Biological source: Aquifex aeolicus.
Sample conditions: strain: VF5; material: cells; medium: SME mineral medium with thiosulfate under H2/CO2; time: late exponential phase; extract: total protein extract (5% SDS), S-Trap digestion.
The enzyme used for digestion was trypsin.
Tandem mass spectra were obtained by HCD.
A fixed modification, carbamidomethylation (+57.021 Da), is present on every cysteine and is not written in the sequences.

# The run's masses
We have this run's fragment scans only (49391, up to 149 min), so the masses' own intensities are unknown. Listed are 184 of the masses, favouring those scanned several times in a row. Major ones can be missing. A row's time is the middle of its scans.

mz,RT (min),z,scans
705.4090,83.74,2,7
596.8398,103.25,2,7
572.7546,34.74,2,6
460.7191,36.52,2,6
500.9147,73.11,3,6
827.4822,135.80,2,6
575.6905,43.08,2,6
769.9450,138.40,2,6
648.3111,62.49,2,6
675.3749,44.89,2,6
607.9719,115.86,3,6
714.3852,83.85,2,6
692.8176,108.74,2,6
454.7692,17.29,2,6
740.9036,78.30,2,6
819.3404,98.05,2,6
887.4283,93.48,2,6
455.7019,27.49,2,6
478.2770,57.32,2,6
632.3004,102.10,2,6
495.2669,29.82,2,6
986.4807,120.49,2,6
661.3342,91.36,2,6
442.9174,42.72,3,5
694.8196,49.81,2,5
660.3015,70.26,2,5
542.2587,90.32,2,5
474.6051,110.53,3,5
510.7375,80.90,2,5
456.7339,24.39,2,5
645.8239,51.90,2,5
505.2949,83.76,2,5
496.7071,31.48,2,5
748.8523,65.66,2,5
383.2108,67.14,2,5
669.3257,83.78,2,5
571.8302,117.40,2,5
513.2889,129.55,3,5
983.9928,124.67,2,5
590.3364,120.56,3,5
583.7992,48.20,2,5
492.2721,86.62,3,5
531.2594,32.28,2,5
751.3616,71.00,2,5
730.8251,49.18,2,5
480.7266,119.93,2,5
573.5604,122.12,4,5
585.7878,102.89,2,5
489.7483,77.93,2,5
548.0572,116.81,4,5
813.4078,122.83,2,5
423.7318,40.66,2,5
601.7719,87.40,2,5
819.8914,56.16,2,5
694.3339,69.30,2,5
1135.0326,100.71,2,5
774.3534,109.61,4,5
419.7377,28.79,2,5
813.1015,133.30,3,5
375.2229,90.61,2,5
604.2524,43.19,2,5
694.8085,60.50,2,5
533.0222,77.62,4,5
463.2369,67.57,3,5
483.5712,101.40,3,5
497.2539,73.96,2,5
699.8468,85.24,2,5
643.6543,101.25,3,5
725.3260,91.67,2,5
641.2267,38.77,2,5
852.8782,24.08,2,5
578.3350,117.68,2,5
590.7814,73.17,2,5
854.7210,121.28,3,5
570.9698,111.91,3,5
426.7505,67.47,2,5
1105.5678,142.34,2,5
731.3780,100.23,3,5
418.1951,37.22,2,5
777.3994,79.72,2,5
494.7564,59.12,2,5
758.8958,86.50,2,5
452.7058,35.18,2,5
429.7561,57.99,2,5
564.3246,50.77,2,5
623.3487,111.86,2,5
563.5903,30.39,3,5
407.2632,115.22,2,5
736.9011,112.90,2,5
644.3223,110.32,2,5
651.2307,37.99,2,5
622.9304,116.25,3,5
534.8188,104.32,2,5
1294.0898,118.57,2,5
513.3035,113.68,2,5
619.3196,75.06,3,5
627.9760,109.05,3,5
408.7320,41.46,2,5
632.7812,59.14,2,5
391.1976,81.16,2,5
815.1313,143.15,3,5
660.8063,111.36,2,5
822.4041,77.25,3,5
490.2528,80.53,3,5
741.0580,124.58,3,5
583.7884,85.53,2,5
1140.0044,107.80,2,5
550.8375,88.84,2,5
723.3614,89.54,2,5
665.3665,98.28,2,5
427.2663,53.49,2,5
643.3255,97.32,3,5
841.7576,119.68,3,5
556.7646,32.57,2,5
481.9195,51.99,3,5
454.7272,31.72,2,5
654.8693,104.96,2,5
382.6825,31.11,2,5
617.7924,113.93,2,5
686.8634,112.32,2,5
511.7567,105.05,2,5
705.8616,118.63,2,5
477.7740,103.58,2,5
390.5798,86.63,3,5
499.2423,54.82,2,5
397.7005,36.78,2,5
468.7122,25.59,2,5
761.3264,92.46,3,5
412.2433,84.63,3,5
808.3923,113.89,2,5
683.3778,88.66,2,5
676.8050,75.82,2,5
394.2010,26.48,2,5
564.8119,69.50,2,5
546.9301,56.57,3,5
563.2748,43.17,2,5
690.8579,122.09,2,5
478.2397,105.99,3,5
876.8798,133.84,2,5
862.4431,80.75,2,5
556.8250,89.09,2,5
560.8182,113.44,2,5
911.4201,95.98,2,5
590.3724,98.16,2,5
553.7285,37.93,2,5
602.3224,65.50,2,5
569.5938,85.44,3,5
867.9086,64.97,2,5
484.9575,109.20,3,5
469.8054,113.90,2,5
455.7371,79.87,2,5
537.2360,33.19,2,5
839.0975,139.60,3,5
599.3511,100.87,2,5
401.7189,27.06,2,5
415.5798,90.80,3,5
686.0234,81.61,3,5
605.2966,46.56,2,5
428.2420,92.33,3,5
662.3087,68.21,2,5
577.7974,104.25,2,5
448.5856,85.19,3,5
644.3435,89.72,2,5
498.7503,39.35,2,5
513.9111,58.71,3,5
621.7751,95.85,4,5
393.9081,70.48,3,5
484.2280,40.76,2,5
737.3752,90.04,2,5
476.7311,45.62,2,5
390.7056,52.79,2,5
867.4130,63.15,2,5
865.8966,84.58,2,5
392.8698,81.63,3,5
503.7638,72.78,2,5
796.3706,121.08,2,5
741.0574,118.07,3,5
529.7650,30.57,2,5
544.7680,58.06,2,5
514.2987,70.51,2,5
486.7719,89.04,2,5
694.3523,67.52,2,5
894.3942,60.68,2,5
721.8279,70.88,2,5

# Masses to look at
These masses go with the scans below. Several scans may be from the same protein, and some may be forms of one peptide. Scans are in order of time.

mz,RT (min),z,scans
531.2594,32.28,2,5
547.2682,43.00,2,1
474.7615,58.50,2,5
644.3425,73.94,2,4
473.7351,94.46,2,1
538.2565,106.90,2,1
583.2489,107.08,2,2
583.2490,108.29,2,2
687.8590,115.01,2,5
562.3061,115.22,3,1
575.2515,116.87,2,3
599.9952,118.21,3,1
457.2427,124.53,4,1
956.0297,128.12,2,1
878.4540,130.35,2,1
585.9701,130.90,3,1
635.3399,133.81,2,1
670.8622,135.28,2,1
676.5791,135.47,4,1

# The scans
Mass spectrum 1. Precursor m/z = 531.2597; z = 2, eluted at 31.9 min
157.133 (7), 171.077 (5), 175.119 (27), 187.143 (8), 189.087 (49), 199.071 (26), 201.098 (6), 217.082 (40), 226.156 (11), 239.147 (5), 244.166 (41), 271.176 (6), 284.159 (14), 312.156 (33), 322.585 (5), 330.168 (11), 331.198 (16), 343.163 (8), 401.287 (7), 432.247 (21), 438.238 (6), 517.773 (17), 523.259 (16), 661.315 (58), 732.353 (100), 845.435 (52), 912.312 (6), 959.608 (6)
Marked peaks:
244.166  y2 +PK
331.198  y3 +S
432.247  y4 +T
661.315  y6 +ND
732.353  y7 +A
845.435  y8 +L
217.082  b2 +DT
330.168  b3 +L
226.156  y2-H2O
199.071  b2-H2O
312.156  b3-H2O
189.087  a2
ID: DTLANDTSPK
P(correct): 99%
Not ruled out: none

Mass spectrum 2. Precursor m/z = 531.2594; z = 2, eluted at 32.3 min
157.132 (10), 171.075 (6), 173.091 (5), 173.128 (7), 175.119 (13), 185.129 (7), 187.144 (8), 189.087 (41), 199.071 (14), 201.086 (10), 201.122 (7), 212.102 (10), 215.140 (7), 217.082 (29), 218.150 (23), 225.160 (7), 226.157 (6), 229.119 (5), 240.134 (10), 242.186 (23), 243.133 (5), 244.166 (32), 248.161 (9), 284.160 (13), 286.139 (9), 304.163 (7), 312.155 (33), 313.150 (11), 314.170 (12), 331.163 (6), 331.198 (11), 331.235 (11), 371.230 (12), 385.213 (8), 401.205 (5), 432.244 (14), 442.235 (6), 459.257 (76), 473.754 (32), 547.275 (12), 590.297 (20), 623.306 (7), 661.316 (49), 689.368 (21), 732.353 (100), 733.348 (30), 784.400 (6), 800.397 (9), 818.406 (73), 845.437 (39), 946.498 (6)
The same precursor as scan 1 and at about the same time. Shared peaks include scan 1's b2, y2, y3, y4, y6, y7 and y8.
Marked peaks:
244.166  y2 +PK
331.198  y3 +S
432.244  y4 +T
547.275  y5 +D
661.316  y6 +N
331.163  y6^2
732.353  y7 +A
845.437  y8 +L
217.082  b2 +DT
401.205  b4 +LA
226.157  y2-H2O
314.170  y3-NH3
199.071  b2-H2O
312.155  b3-H2O
189.087  a2
157.132  int. LA-CO
185.129  int. LA
187.144  int. TL-CO
215.140  int. TL
286.139  int. TSP
ID: DTLANDTSPK
P(correct): 99%
Not ruled out: none

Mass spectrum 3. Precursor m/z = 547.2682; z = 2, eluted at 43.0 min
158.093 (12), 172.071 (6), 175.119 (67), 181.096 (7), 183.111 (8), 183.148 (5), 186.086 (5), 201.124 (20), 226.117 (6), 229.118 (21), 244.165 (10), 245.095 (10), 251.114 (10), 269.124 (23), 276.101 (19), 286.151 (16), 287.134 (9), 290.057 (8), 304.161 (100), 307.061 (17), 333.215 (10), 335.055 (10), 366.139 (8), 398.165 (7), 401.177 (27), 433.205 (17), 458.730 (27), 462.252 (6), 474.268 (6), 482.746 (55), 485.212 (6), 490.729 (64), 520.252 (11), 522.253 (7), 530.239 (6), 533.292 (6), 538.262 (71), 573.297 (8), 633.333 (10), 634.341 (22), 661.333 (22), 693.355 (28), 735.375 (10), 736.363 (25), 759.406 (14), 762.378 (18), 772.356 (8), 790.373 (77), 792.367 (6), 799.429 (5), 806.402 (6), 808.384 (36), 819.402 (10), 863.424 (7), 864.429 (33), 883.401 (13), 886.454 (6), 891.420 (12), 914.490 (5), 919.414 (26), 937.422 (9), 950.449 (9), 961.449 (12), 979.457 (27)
Marked peaks:
175.119  y1 +R
304.161  y2 +E
433.205  y3 +E
693.355  y5 +FI
808.384  y6 +D
482.746  y7^2 +R
286.151  b2 +ER
401.177  b3 +D
661.333  b5 +FI
790.373  b6 +E
919.414  b7 +E
158.093  y1-NH3
287.134  y2-NH3
269.124  b2-NH3
530.239  b4-H2O
772.356  b6-H2O
633.333  a5
762.378  a6
891.420  a7
538.262  prec-H2O^2
ID: ERDFIEER
P(correct): 99%
Not ruled out: none
Likely interfering peptide: IDTETAESVK (2+, m/z 546.77): b2 229.118, y3 333.215, y4 462.252, y5 533.292, y6 634.341, y8 864.429, y9 979.457

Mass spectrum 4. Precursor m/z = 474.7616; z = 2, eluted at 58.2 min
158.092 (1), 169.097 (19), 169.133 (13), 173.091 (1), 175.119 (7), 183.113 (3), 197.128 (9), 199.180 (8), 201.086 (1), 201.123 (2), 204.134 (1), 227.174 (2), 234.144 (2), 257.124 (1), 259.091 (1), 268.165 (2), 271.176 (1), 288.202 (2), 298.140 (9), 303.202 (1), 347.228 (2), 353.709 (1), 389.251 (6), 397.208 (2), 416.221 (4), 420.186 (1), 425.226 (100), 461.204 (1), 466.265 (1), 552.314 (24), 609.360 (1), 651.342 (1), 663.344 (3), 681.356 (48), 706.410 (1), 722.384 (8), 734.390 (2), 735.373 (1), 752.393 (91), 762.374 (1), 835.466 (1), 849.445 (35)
Marked peaks:
175.119  y1 +R
288.202  y2 +L
389.251  y3 +T
552.314  y4 +Y
681.356  y5 +E
752.393  y6 +A
849.445  y7 +P
425.226  y7^2
197.128  b2 +VP
268.165  b3 +A
397.208  b4 +E
158.092  y1-NH3
271.176  y2-NH3
663.344  y5-H2O
735.373  y6-NH3
416.221  y7-H2O^2
169.133  a2
169.097  int. PA
173.091  int. AE-CO
201.086  int. AE
298.140  int. PAE
461.204  int. PAEY
ID: VPAEYTLR
P(correct): 99%
Not ruled out: none

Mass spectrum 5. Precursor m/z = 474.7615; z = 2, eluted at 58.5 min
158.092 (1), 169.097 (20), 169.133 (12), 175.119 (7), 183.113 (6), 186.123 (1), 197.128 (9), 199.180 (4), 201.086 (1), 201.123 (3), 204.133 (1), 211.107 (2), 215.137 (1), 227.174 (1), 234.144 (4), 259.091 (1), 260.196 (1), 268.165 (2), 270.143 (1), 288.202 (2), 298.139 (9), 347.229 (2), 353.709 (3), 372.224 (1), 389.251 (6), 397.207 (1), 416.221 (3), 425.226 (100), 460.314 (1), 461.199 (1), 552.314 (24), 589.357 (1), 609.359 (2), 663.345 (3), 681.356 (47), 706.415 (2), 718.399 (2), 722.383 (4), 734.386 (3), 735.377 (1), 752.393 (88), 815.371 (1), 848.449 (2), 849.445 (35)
The same precursor as scan 4 and at about the same time. Shared peaks include scan 4's y1, y2, y3, y4, y5, y6, y7 and y7^2.
Marked peaks:
175.119  y1 +R
288.202  y2 +L
389.251  y3 +T
552.314  y4 +Y
681.356  y5 +E
752.393  y6 +A
849.445  y7 +P
425.226  y7^2
197.128  b2 +VP
268.165  b3 +A
397.207  b4 +E
158.092  y1-NH3
372.224  y3-NH3
663.345  y5-H2O
734.386  y6-H2O
416.221  y7-H2O^2
169.133  a2
169.097  int. PA
201.086  int. AE
215.137  int. TL
298.139  int. PAE
461.199  int. PAEY
ID: VPAEYTLR
P(correct): 99%
Not ruled out: none

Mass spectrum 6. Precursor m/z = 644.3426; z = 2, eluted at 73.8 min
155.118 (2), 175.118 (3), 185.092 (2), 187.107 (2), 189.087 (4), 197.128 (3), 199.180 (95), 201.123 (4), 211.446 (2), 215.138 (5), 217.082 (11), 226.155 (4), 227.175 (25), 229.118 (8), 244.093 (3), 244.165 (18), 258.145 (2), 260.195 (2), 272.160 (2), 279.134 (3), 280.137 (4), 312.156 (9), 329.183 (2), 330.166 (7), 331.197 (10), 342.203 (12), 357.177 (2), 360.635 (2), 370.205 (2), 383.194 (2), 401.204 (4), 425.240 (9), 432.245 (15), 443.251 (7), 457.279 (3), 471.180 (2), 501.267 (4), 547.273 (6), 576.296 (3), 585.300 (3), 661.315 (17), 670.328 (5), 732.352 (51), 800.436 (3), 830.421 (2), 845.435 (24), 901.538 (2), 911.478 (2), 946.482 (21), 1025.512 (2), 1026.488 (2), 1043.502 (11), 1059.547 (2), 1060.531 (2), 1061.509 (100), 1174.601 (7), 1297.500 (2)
Against scan 1, the neutral mass is about 226.17 Da heavier. Shared peaks include scan 1's y2, y3, y4, y6, y7 and y8. Shifted by that mass: scan 1's b2 to 443.251 (b4 here).
Marked peaks:
244.165  y2 +PK
331.197  y3 +S
432.245  y4 +T
547.273  y5 +D
661.315  y6 +N
732.352  y7 +A
845.435  y8 +L
946.482  y9 +T
1061.509  y10 +D
1174.601  y11 +I
227.175  b2 +LI
342.203  b3 +D
443.251  b4 +T
226.155  y2-H2O
1043.502  y10-H2O
425.240  b4-H2O
199.180  a2
185.092  int. SP
189.087  int. TS
197.128  int. TL-H2O
201.123  int. ID-CO
215.138  int. TL
217.082  int. DT
229.118  int. ID
312.156  int. IDT-H2O
330.166  int. IDT
401.204  int. DTLA
ID: LIDTLANDTSPK
P(correct): 99%
Not ruled out: none

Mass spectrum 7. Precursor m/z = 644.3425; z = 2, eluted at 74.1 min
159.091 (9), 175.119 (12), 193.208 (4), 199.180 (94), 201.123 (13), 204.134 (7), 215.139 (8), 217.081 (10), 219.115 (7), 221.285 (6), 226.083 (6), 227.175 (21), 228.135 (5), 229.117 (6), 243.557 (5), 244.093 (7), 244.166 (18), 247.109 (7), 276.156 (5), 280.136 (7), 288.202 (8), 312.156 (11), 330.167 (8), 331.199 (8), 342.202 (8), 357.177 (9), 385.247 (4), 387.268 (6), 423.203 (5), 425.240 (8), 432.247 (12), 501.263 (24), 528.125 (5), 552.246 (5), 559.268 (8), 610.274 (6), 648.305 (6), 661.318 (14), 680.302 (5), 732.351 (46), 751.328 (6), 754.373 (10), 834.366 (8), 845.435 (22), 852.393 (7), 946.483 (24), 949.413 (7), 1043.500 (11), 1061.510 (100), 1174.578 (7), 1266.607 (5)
Same precursor as scan 6 and at about the same time. The peaks in common include scan 6's y2, y3, y4, y6, y7, y8, y9 and y10.
Marked peaks:
244.166  y2 +PK
331.199  y3 +S
432.247  y4 +T
661.318  y6 +ND
732.351  y7 +A
845.435  y8 +L
946.483  y9 +T
1061.510  y10 +D
227.175  b2 +LI
342.202  b3 +D
1043.500  y10-H2O
425.240  b4-H2O
199.180  a2
201.123  int. ID-CO
215.139  int. TL
217.081  int. DT
229.117  int. ID
312.156  int. IDT-H2O
330.167  int. IDT
ID: LIDTLANDTSPK
P(correct): 99%
Not ruled out: none

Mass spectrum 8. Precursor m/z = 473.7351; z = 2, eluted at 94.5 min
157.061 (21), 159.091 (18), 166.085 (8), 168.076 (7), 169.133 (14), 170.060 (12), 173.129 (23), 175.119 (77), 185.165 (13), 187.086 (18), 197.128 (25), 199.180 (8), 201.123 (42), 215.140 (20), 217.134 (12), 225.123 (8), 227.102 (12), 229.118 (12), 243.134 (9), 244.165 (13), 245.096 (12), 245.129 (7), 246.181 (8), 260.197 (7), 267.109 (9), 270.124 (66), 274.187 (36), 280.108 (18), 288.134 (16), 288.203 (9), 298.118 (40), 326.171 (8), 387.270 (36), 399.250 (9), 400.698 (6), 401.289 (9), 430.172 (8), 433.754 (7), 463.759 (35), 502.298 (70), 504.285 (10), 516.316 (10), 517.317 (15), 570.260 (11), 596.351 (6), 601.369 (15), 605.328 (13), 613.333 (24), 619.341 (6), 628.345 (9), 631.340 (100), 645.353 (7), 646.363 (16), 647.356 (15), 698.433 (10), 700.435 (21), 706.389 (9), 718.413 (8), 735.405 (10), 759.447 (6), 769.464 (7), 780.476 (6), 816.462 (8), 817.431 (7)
Marked peaks:
175.119  y1 +R
274.187  y2 +V
387.270  y3 +L
502.298  y4 +D
631.340  y5 +E
613.333  y5-H2O
400.698  y6-NH3^2
298.118  b2-H2O
288.134  a2
159.091  immonium W
ID: EWEDLVR
P(correct): 99%
Not ruled out: none

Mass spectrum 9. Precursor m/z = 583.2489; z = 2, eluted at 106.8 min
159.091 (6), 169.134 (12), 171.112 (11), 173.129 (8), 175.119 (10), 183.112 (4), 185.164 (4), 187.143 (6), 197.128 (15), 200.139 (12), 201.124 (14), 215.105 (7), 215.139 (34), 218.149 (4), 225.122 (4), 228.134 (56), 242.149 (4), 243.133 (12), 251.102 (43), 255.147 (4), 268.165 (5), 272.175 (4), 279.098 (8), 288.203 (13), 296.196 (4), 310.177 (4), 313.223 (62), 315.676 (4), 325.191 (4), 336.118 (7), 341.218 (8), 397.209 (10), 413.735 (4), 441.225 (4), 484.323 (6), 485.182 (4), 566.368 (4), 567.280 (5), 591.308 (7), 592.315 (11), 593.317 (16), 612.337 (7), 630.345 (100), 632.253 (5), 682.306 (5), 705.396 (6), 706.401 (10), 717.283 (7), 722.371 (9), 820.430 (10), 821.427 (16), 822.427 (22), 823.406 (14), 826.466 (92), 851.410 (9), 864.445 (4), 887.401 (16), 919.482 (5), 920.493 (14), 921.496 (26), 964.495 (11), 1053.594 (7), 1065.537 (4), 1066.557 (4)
Marked peaks:
310.177  y2 +YK
441.225  y3 +M
717.283  y5 +M(ox)E
887.401  y7 +GL
279.098  b2 +DY
336.118  b3 +G
823.406  y7-CH4SO
251.102  a2
ID: DYGLM(ox)EMYK
P(correct): 70%
Not ruled out: DYGLMEM(ox)YK - 20%
The fragments leave the site open.
Likely interfering peptide: IGGIPVPGIESK (2+, m/z 583.84): b2 171.112, b3 228.134, b4 341.218, y6 630.345, y8 826.466, y11 1053.594

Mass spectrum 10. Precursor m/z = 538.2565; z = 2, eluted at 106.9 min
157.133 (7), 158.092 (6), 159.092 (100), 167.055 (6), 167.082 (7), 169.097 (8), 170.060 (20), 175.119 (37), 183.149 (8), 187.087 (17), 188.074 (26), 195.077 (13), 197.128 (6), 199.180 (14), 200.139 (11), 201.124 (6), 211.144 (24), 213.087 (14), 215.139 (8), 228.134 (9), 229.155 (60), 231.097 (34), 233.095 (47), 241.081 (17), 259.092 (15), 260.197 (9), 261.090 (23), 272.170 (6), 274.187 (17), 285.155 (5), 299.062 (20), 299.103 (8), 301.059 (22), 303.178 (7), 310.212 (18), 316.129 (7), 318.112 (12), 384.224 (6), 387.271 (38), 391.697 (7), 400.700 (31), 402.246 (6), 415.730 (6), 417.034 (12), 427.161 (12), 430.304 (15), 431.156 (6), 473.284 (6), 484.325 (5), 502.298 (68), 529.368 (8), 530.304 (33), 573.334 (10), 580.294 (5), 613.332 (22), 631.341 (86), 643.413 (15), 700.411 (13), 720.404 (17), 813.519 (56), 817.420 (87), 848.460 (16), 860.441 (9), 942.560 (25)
Against scan 8, this peptide measures about 129.04 Da heavier. Recurring here: that scan's y1, y2, y3, y4 and y5.
Marked peaks:
175.119  y1 +R
274.187  y2 +V
387.271  y3 +L
502.298  y4 +D
631.341  y5 +E
817.420  y6 +W
259.092  b2 +EE
158.092  y1-NH3
613.332  y5-H2O
400.700  y6-NH3^2
241.081  b2-H2O
427.161  b3-H2O
231.097  a2
316.129  int. EW
431.156  int. WED
159.092  immonium W
ID: EEWEDLVR
P(correct): 99%
Not ruled out: none

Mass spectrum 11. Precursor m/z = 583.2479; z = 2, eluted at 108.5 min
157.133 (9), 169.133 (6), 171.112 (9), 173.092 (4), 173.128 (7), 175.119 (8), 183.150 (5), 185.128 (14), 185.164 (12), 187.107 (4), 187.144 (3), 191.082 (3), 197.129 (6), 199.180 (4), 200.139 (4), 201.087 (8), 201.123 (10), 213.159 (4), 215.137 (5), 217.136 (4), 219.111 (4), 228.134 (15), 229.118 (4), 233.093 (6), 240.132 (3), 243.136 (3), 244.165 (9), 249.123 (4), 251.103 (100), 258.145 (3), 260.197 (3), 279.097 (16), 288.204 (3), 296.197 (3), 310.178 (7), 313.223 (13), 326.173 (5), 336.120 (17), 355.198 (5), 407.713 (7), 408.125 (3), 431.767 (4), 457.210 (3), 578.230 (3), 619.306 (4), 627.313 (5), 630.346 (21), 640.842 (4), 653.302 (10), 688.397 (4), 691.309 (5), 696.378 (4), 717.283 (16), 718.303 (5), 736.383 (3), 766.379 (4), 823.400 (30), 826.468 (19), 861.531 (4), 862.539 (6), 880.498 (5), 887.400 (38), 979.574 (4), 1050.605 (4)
Marked peaks:
310.178  y2 +YK
457.210  y3 +M(ox)
717.283  y5 +ME
887.400  y7 +GL
279.097  b2 +DY
336.120  b3 +G
766.379  y6-CH4SO
823.400  y7-CH4SO
251.103  a2
408.125  int. MEM(ox)
ID: DYGLMEM(ox)YK
P(correct): 90%
Not ruled out: DYGLM(ox)EMYK - 5%
The fragments leave the site open.

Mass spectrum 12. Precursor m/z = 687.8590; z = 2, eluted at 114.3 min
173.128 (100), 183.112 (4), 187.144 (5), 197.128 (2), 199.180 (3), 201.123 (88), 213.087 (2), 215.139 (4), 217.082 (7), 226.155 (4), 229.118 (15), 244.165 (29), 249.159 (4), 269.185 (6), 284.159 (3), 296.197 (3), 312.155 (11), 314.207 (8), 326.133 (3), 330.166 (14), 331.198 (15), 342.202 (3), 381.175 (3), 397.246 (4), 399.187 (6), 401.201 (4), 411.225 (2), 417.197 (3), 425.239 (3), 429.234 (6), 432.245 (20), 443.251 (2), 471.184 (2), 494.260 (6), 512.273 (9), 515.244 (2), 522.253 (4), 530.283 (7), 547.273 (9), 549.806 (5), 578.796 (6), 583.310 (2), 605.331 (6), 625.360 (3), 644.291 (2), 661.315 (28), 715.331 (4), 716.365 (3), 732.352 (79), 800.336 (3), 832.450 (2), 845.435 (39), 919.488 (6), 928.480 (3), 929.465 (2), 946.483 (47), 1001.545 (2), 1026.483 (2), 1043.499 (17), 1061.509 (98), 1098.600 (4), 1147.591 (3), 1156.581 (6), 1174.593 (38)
Relative to scan 6, this peptide measures about 87.03 Da heavier. Shared peaks include that scan's y4, y5, y6, y7, y8, y9, y10 and y11. Shifted by that mass: scan 6's b2 to 314.207 (b3 here), b3 to 429.234 (b4 here), b4 to 530.283 (b5 here).
Marked peaks:
244.165  y2 +PK
331.198  y3 +S
432.245  y4 +T
547.273  y5 +D
661.315  y6 +N
732.352  y7 +A
845.435  y8 +L
946.483  y9 +T
1061.509  y10 +D
1174.593  y11 +I
201.123  b2 +SL
314.207  b3 +I
429.234  b4 +D
530.283  b5 +T
226.155  y2-H2O
644.291  y6-NH3
715.331  y7-NH3
928.480  y9-H2O
929.465  y9-NH3
1043.499  y10-H2O
522.253  y10-H2O^2
1156.581  y11-H2O
578.796  y11-H2O^2
183.112  b2-H2O
296.197  b3-H2O
411.225  b4-H2O
512.273  b5-H2O
625.360  b6-H2O
173.128  a2
187.144  int. TL-CO
197.128  int. TL-H2O
215.139  int. TL
217.082  int. DT
229.118  int. ID
312.155  int. IDT-H2O
330.166  int. IDT
342.202  int. LID
401.201  int. DTLA
443.251  int. LIDT
ID: SLIDTLANDTSPK
P(correct): 99%
Not ruled out: none

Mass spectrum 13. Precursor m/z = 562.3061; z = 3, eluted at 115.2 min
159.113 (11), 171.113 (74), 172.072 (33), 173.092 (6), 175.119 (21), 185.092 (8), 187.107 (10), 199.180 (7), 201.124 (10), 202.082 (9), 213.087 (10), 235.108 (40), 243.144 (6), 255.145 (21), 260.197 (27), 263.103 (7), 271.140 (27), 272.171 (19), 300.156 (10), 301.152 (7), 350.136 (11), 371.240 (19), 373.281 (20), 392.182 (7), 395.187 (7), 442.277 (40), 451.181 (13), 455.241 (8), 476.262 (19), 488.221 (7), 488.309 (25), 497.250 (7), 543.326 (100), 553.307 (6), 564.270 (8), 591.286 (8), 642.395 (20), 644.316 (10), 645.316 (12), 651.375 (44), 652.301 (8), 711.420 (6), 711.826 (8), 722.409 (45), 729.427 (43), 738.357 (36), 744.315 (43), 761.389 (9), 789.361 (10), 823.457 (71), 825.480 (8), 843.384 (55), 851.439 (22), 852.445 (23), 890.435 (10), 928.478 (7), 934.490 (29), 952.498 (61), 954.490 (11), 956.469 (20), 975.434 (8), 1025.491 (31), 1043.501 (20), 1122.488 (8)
Marked peaks:
175.119  y1 +R
272.171  y2 +P
371.240  y3 +V
442.277  y4 +A
543.326  y5 +T
642.395  y6 +V
729.427  y7 +S
744.315  b6
843.384  b7 +V
956.469  b8 +L
1043.501  b9 +S
255.145  y2-NH3
711.420  y7-H2O
825.480  y8-NH3
1025.491  b9-H2O
928.478  a8
ID: DDDRIEVLSVTAVPR
P(correct): 90%
Not ruled out: none

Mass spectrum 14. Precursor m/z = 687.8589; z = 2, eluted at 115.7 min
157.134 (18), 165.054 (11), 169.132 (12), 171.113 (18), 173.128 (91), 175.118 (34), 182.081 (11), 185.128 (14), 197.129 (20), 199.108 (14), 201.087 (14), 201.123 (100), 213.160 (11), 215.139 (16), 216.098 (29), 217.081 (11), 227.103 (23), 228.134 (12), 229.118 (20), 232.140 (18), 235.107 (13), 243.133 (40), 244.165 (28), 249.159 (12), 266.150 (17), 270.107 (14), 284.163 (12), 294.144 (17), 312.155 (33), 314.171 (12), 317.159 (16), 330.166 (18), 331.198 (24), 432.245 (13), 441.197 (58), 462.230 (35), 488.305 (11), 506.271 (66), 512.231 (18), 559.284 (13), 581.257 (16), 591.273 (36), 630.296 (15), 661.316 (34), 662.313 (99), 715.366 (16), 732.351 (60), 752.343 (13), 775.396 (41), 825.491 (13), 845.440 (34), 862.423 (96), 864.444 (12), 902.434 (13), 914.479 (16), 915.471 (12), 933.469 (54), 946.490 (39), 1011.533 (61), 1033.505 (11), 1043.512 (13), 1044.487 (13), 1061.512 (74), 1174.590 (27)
Same precursor as scan 12. The peaks in common include that scan's y3, y4, y6, y7, y8, y9, y10 and y11.
Marked peaks:
244.165  y2 +PK
331.198  y3 +S
432.245  y4 +T
661.316  y6 +ND
732.351  y7 +A
845.440  y8 +L
946.490  y9 +T
1061.512  y10 +D
1174.590  y11 +I
201.123  b2 +SL
314.171  y3-NH3
1044.487  y10-NH3
173.128  a2
312.155  int. IDT-H2O
330.166  int. IDT
ID: SLIDTLANDTSPK
P(correct): 99%
Not ruled out: none

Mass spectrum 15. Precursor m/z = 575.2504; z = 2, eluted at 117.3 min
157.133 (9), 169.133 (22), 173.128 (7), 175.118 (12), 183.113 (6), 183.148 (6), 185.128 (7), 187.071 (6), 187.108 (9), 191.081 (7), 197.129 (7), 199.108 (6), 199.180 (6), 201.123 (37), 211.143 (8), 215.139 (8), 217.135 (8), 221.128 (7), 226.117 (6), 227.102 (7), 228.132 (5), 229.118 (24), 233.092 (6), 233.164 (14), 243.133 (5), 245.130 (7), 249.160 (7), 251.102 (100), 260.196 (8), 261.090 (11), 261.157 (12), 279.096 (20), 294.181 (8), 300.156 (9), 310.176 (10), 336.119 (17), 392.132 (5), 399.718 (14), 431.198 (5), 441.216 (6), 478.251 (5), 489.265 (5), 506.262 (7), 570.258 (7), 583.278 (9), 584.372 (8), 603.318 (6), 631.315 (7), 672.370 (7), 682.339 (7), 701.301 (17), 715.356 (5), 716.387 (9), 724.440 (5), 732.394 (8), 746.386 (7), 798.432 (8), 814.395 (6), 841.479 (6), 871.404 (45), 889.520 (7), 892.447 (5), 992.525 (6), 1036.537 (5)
Against scan 11, this peptide measures about 15.99 Da lighter. The peaks in common include scan 11's b2, b3 and y2. Moved by the same mass: that scan's y3 to 441.216, y5 to 701.301, y7 to 871.404.
Marked peaks:
310.176  y2 +YK
441.216  y3 +M
570.258  y4 +E
701.301  y5 +M
871.404  y7 +GL
279.096  b2 +DY
336.119  b3 +G
261.090  b2-H2O
251.102  a2
392.132  int. MEM
431.198  int. GLME
ID: DYGLMEMYK
P(correct): 99%
Not ruled out: none

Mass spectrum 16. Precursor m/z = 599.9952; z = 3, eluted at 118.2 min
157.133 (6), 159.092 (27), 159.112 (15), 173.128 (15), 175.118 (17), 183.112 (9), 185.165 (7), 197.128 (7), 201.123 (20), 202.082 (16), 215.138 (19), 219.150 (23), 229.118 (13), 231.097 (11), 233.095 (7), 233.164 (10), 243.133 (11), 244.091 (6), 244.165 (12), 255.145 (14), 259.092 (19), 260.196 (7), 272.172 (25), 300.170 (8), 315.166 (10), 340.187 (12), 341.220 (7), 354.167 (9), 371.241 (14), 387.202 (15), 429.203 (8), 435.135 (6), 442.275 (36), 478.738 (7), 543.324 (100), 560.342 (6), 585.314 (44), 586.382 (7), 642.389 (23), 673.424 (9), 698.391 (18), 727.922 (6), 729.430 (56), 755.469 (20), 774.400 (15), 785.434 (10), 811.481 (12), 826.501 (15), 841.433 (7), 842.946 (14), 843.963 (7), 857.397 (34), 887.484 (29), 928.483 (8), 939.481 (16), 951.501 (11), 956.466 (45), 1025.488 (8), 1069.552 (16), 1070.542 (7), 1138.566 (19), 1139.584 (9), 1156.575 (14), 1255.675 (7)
Against scan 13, the neutral mass is about 113.07 Da heavier. The peaks in common include scan 13's y1, y2, y3, y4, y5, y6 and y7. Moved by the same mass: that scan's b6 to 857.397 (b7 here), b7 to 956.466 (b8 here), b8 to 1069.552 (b9 here), b9 to 1156.575 (b10 here).
Marked peaks:
175.118  y1 +R
272.172  y2 +P
371.241  y3 +V
442.275  y4 +A
543.324  y5 +T
642.389  y6 +V
729.430  y7 +S
727.922  y13^2
785.434  y14^2 +D
842.946  y15^2 +D
229.118  b2 +LD
857.397  b7
429.203  b7^2
956.466  b8 +V
478.738  b8^2
1069.552  b9 +L
1156.575  b10 +S
255.145  y2-NH3
1138.566  b10-H2O
201.123  a2
197.128  int. VP
215.138  int. IE-CO
243.133  int. IE
ID: LDDDRIEVLSVTAVPR
P(correct): 99%
Not ruled out: none

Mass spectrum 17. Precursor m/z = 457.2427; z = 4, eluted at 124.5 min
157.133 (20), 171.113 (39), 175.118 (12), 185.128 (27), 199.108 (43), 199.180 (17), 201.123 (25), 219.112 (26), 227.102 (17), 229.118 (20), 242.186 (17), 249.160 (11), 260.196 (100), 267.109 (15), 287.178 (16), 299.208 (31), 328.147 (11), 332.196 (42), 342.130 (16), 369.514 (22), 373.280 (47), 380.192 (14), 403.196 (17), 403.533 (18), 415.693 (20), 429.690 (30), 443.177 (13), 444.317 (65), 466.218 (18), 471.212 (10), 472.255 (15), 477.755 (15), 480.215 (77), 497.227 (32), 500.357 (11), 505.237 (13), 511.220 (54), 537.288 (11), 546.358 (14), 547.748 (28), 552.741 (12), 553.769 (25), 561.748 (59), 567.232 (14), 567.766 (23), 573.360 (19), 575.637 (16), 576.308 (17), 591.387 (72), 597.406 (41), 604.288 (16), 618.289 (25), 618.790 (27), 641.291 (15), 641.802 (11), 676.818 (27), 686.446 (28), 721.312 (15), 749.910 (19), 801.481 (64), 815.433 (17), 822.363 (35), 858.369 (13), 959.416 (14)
Marked peaks:
260.196  y2 +IK
373.280  y3 +I
444.317  y4 +A
591.387  y5 +F
749.910  y12^2
575.637  y14^3 +PE
199.108  b2 +TP
328.147  b3 +E
443.177  b4 +D
822.363  b7 +LEH
959.416  b8 +H
480.215  b8^2
561.748  b9^2 +Y
618.289  b10^2 +I
242.186  y2-H2O
471.212  b8-H2O^2
552.741  b9-H2O^2
171.113  a2
332.196  int. IFA
342.130  int. PED
380.192  int. LEH
567.232  int. EHHY
721.312  int. PEDLEH
618.790  b10^2 13C
ID: TPEDLEHHYIFAIIK
P(correct): 99%
Not ruled out: none

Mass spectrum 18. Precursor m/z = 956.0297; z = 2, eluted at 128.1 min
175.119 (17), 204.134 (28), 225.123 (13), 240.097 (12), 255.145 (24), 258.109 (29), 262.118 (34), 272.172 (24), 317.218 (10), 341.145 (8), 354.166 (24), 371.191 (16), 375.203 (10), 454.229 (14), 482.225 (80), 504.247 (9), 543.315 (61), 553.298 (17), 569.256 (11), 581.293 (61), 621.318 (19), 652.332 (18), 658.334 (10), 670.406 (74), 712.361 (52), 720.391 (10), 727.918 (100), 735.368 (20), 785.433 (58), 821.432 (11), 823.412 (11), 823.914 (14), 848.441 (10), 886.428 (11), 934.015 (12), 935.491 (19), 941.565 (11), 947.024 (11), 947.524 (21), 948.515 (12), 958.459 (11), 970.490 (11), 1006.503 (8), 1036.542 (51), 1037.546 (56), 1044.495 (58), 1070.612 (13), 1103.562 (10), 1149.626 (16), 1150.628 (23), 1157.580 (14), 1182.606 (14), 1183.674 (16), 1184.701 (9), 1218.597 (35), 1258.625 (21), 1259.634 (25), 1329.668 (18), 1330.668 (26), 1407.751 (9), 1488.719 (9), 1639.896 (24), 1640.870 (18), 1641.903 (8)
Compared with scan 16, the neutral mass is about 113.08 Da heavier. The peaks in common include scan 16's y1, y2, y5, y13^2 and y14^2. Moved by the same mass: scan 16's b7 to 970.490 (b8 here).
Marked peaks:
175.119  y1 +R
272.172  y2 +P
543.315  y5 +TAV
941.565  y9
1070.612  y10 +E
670.406  y12^2 +RI
727.918  y13^2 +D
785.433  y14^2 +D
970.490  b8
1639.896  b15
255.145  y2-NH3
947.024  prec-H2O^2
947.524  prec-NH3^2
ID: LLDDDRIEVLSVTAVPR
P(correct): 99%
Not ruled out: none

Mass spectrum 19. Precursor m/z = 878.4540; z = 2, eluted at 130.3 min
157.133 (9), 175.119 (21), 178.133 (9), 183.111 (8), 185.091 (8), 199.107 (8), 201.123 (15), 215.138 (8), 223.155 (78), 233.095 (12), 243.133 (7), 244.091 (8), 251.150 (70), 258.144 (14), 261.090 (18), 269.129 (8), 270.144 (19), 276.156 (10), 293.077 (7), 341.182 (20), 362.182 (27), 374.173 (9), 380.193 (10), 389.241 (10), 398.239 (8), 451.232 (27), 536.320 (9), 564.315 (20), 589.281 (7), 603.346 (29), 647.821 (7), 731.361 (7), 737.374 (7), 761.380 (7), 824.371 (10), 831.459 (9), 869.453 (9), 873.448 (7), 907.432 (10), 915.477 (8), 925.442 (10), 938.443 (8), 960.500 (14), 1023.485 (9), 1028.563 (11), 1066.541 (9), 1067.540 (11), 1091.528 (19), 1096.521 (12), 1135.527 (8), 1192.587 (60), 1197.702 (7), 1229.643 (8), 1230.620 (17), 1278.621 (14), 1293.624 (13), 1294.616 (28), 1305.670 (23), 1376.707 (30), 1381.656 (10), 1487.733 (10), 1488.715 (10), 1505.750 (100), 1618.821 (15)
Marked peaks:
175.119  y1 +R
603.346  y5
831.459  y7 +ID
960.500  y8 +E
1091.528  y9 +M
1192.587  y10 +T
1305.670  y11 +I
1376.707  y12 +A
1505.750  y13 +E
1618.821  y14 +I
251.150  b2 +HI
380.193  b3 +E
451.232  b4 +A
564.315  b5 +I
925.442  b8 +TME
1487.733  y13-H2O
1488.715  y13-NH3
362.182  b3-H2O
907.432  b8-H2O
223.155  a2
536.320  a5
869.453  prec-H2O^2
215.138  int. IT
233.095  int. TM
243.133  int. IE
261.090  int. ME
374.173  int. MEI
ID: HIEAITMEIDSVIER
P(correct): 99%
Not ruled out: none

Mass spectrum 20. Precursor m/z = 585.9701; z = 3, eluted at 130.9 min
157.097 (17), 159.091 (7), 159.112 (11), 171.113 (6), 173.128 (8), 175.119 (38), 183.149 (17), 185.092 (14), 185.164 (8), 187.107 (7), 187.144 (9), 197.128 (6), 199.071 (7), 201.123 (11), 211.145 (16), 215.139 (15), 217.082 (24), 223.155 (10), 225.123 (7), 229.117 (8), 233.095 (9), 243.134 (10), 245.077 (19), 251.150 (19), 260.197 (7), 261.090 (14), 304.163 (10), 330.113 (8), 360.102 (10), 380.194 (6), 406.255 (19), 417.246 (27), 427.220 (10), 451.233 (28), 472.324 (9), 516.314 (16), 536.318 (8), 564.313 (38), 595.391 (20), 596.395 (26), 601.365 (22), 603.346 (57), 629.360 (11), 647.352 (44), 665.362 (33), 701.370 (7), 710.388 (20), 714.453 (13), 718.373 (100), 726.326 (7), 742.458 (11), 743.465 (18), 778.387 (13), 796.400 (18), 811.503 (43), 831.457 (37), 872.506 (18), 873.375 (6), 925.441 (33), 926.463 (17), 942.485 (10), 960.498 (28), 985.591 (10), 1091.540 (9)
Same neutral mass as scan 19, in a different charge state. Recurring here: scan 19's b4, b5, b8, y1, y5, y7, y8 and y9.
Marked peaks:
175.119  y1 +R
304.163  y2 +E
417.246  y3 +I
516.314  y4 +V
603.346  y5 +S
718.373  y6 +D
831.457  y7 +I
960.498  y8 +E
1091.540  y9 +M
251.150  b2 +HI
380.194  b3 +E
451.233  b4 +A
564.313  b5 +I
665.362  b6 +T
796.400  b7 +M
925.441  b8 +E
942.485  y8-H2O
647.352  b6-H2O
778.387  b7-H2O
223.155  a2
536.318  a5
159.112  int. SV-CO
187.107  int. SV
187.144  int. IT-CO
197.128  int. IT-H2O
201.123  int. ID-CO
215.139  int. IT
225.123  int. IE-H2O
229.117  int. ID
233.095  int. TM
243.134  int. IE
261.090  int. ME
ID: HIEAITMEIDSVIER
P(correct): 99%
Not ruled out: none

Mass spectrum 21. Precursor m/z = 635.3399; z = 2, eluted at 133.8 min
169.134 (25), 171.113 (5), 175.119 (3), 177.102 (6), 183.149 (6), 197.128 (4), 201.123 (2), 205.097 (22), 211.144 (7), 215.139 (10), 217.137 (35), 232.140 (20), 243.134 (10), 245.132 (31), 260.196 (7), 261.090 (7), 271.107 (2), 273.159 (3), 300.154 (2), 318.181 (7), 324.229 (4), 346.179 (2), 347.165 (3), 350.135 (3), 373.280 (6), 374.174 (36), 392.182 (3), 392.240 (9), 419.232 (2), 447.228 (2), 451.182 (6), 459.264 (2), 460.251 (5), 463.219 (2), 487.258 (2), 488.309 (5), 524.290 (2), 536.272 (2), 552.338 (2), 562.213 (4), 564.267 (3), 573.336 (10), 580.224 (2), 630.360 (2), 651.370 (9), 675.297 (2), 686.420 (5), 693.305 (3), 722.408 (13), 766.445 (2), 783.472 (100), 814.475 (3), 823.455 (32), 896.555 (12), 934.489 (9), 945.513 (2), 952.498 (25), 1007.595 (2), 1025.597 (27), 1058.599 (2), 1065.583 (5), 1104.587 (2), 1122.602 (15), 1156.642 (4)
Marked peaks:
260.196  y2 +LK
373.280  y3 +I
488.309  y4 +D
651.370  y5 +Y
722.408  y6 +A
823.455  y7 +T
952.498  y8 +E
1065.583  y9 +L
1122.602  y10 +G
205.097  b2 +FG
318.181  b3 +L
447.228  b4 +E
934.489  y8-H2O
524.290  y9-H2O^2
1104.587  y10-H2O
177.102  a2
300.154  int. GLE
350.135  int. AYD
392.182  int. YDI
451.182  int. TAYD
463.219  int. AYDI
ID: FGLETAYDILK
P(correct): 99%
Not ruled out: none

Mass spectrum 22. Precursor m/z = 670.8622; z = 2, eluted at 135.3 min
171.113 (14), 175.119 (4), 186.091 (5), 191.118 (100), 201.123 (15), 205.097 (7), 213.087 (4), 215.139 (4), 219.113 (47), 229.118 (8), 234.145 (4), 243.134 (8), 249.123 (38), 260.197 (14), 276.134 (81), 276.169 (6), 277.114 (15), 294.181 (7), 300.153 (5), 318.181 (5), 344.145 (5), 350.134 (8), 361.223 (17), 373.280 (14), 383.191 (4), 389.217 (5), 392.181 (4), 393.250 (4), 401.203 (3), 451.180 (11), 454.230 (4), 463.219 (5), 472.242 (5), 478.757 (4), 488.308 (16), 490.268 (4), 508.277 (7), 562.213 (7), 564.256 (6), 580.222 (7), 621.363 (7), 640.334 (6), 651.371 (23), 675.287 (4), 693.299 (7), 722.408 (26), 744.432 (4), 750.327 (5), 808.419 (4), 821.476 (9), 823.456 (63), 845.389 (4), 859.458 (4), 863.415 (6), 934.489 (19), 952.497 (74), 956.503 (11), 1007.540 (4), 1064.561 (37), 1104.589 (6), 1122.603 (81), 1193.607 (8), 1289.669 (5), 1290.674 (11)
Compared with scan 21, this peptide measures about 71.04 Da heavier. The peaks in common include scan 21's y2, y3, y4, y5, y6, y7, y8 and y10. Shifted by that mass: scan 21's b2 to 276.134 (b3 here), b3 to 389.217 (b4 here).
Marked peaks:
260.197  y2 +LK
373.280  y3 +I
488.308  y4 +D
651.371  y5 +Y
722.408  y6 +A
823.456  y7 +T
952.497  y8 +E
1122.603  y10 +GL
219.113  b2 +AF
276.134  b3 +G
389.217  b4 +L
934.489  y8-H2O
1104.589  y10-H2O
191.118  a2
361.223  a4
171.113  int. GL
201.123  int. DI-CO
205.097  int. FG
215.139  int. LE-CO
229.118  int. DI
243.134  int. LE
300.153  int. GLE
318.181  int. FGL
350.134  int. AYD
392.181  int. YDI
401.203  int. GLET
451.180  int. TAYD
463.219  int. AYDI
ID: AFGLETAYDILK
P(correct): 90%
Not ruled out: none
Likely interfering peptide: FEGGESLLDVFK (2+, m/z 670.84): y2 294.181, y3 393.250, y4 508.277, y5 621.363, y7 821.476, y9 1007.540, y10 1064.561, y11 1193.607

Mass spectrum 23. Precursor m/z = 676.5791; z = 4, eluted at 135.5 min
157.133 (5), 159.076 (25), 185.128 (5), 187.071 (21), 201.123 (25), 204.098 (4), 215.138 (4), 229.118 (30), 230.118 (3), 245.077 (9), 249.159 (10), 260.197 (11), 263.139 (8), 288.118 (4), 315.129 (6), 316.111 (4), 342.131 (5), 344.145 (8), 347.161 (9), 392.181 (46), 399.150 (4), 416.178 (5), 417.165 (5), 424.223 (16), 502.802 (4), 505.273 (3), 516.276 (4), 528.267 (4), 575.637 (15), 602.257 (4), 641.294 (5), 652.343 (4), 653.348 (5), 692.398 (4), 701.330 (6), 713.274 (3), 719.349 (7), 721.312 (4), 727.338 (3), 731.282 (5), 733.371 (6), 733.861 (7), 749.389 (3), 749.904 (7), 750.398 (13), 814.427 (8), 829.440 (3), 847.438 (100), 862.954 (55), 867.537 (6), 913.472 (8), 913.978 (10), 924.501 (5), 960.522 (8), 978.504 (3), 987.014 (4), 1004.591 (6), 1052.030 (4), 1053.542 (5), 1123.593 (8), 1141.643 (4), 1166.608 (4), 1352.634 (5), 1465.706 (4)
Compared with scan 17, this peptide measures about 877.35 Da heavier. Recurring here: scan 17's y2, y12^2 and y14^3.
Marked peaks:
260.197  y2 +IK
867.537  y7
1004.591  y8 +H
502.802  y8^2
1141.643  y9 +H
692.398  y11^2 +LE
749.904  y12^2 +D
814.427  y13^2 +E
862.954  y14^2 +P
575.637  y14^3
913.472  y15^2 +T
987.014  y16^2 +F
187.071  b2 +DA
315.129  b3 +Q
416.178  b4 +T
731.282  b7 +GEE
978.504  y16-NH3^2
399.150  b4-NH3
713.274  b7-H2O
159.076  a2
288.118  int. TGE
316.111  int. GEE
342.131  int. PED
424.223  int. YIF
721.312  int. PEDLEH
913.978  y15^2 13C
ID: DAQTGEEFTPEDLEHHYIFAIIK
P(correct): 99%
Not ruled out: none

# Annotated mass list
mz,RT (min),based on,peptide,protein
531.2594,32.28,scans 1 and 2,DTLANDTSPK,rpoB
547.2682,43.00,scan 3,ERDFIEER,rpoB
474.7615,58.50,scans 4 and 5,VPAEYTLR,rpoB
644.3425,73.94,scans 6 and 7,LIDTLANDTSPK,rpoB
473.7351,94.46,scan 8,EWEDLVR,rpoB
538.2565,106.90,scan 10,EEWEDLVR,rpoB
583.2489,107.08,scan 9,DYGLM(ox)EMYK (site uncertain),rpoB
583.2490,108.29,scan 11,DYGLMEM(ox)YK (site uncertain),rpoB
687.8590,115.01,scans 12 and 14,SLIDTLANDTSPK,rpoB
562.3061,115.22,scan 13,DDDRIEVLSVTAVPR,rpoB
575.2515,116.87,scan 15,DYGLMEMYK,rpoB
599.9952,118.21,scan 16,LDDDRIEVLSVTAVPR,rpoB
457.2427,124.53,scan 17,TPEDLEHHYIFAIIK,rpoB
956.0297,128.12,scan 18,LLDDDRIEVLSVTAVPR,rpoB
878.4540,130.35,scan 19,HIEAITMEIDSVIER,rpoB
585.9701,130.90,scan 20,HIEAITMEIDSVIER,rpoB
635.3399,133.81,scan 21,FGLETAYDILK,rpoB
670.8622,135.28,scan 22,AFGLETAYDILK,rpoB
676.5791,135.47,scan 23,DAQTGEEFTPEDLEHHYIFAIIK,rpoB

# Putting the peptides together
- Scans 1, 2, 3, 4, 5, 6, 7, 8, 9, 10, 11, 12, 13, 14, 15, 16, 17, 18, 19, 20, 21, 22 and 23: 16 peptides of DNA-directed RNA polymerase subunit beta (rpoB, O67762). These scans cover residues 242-253, 271-293, 306-313, 316-340, 351-363, 373-389 and 393-407 of its 1468 residues.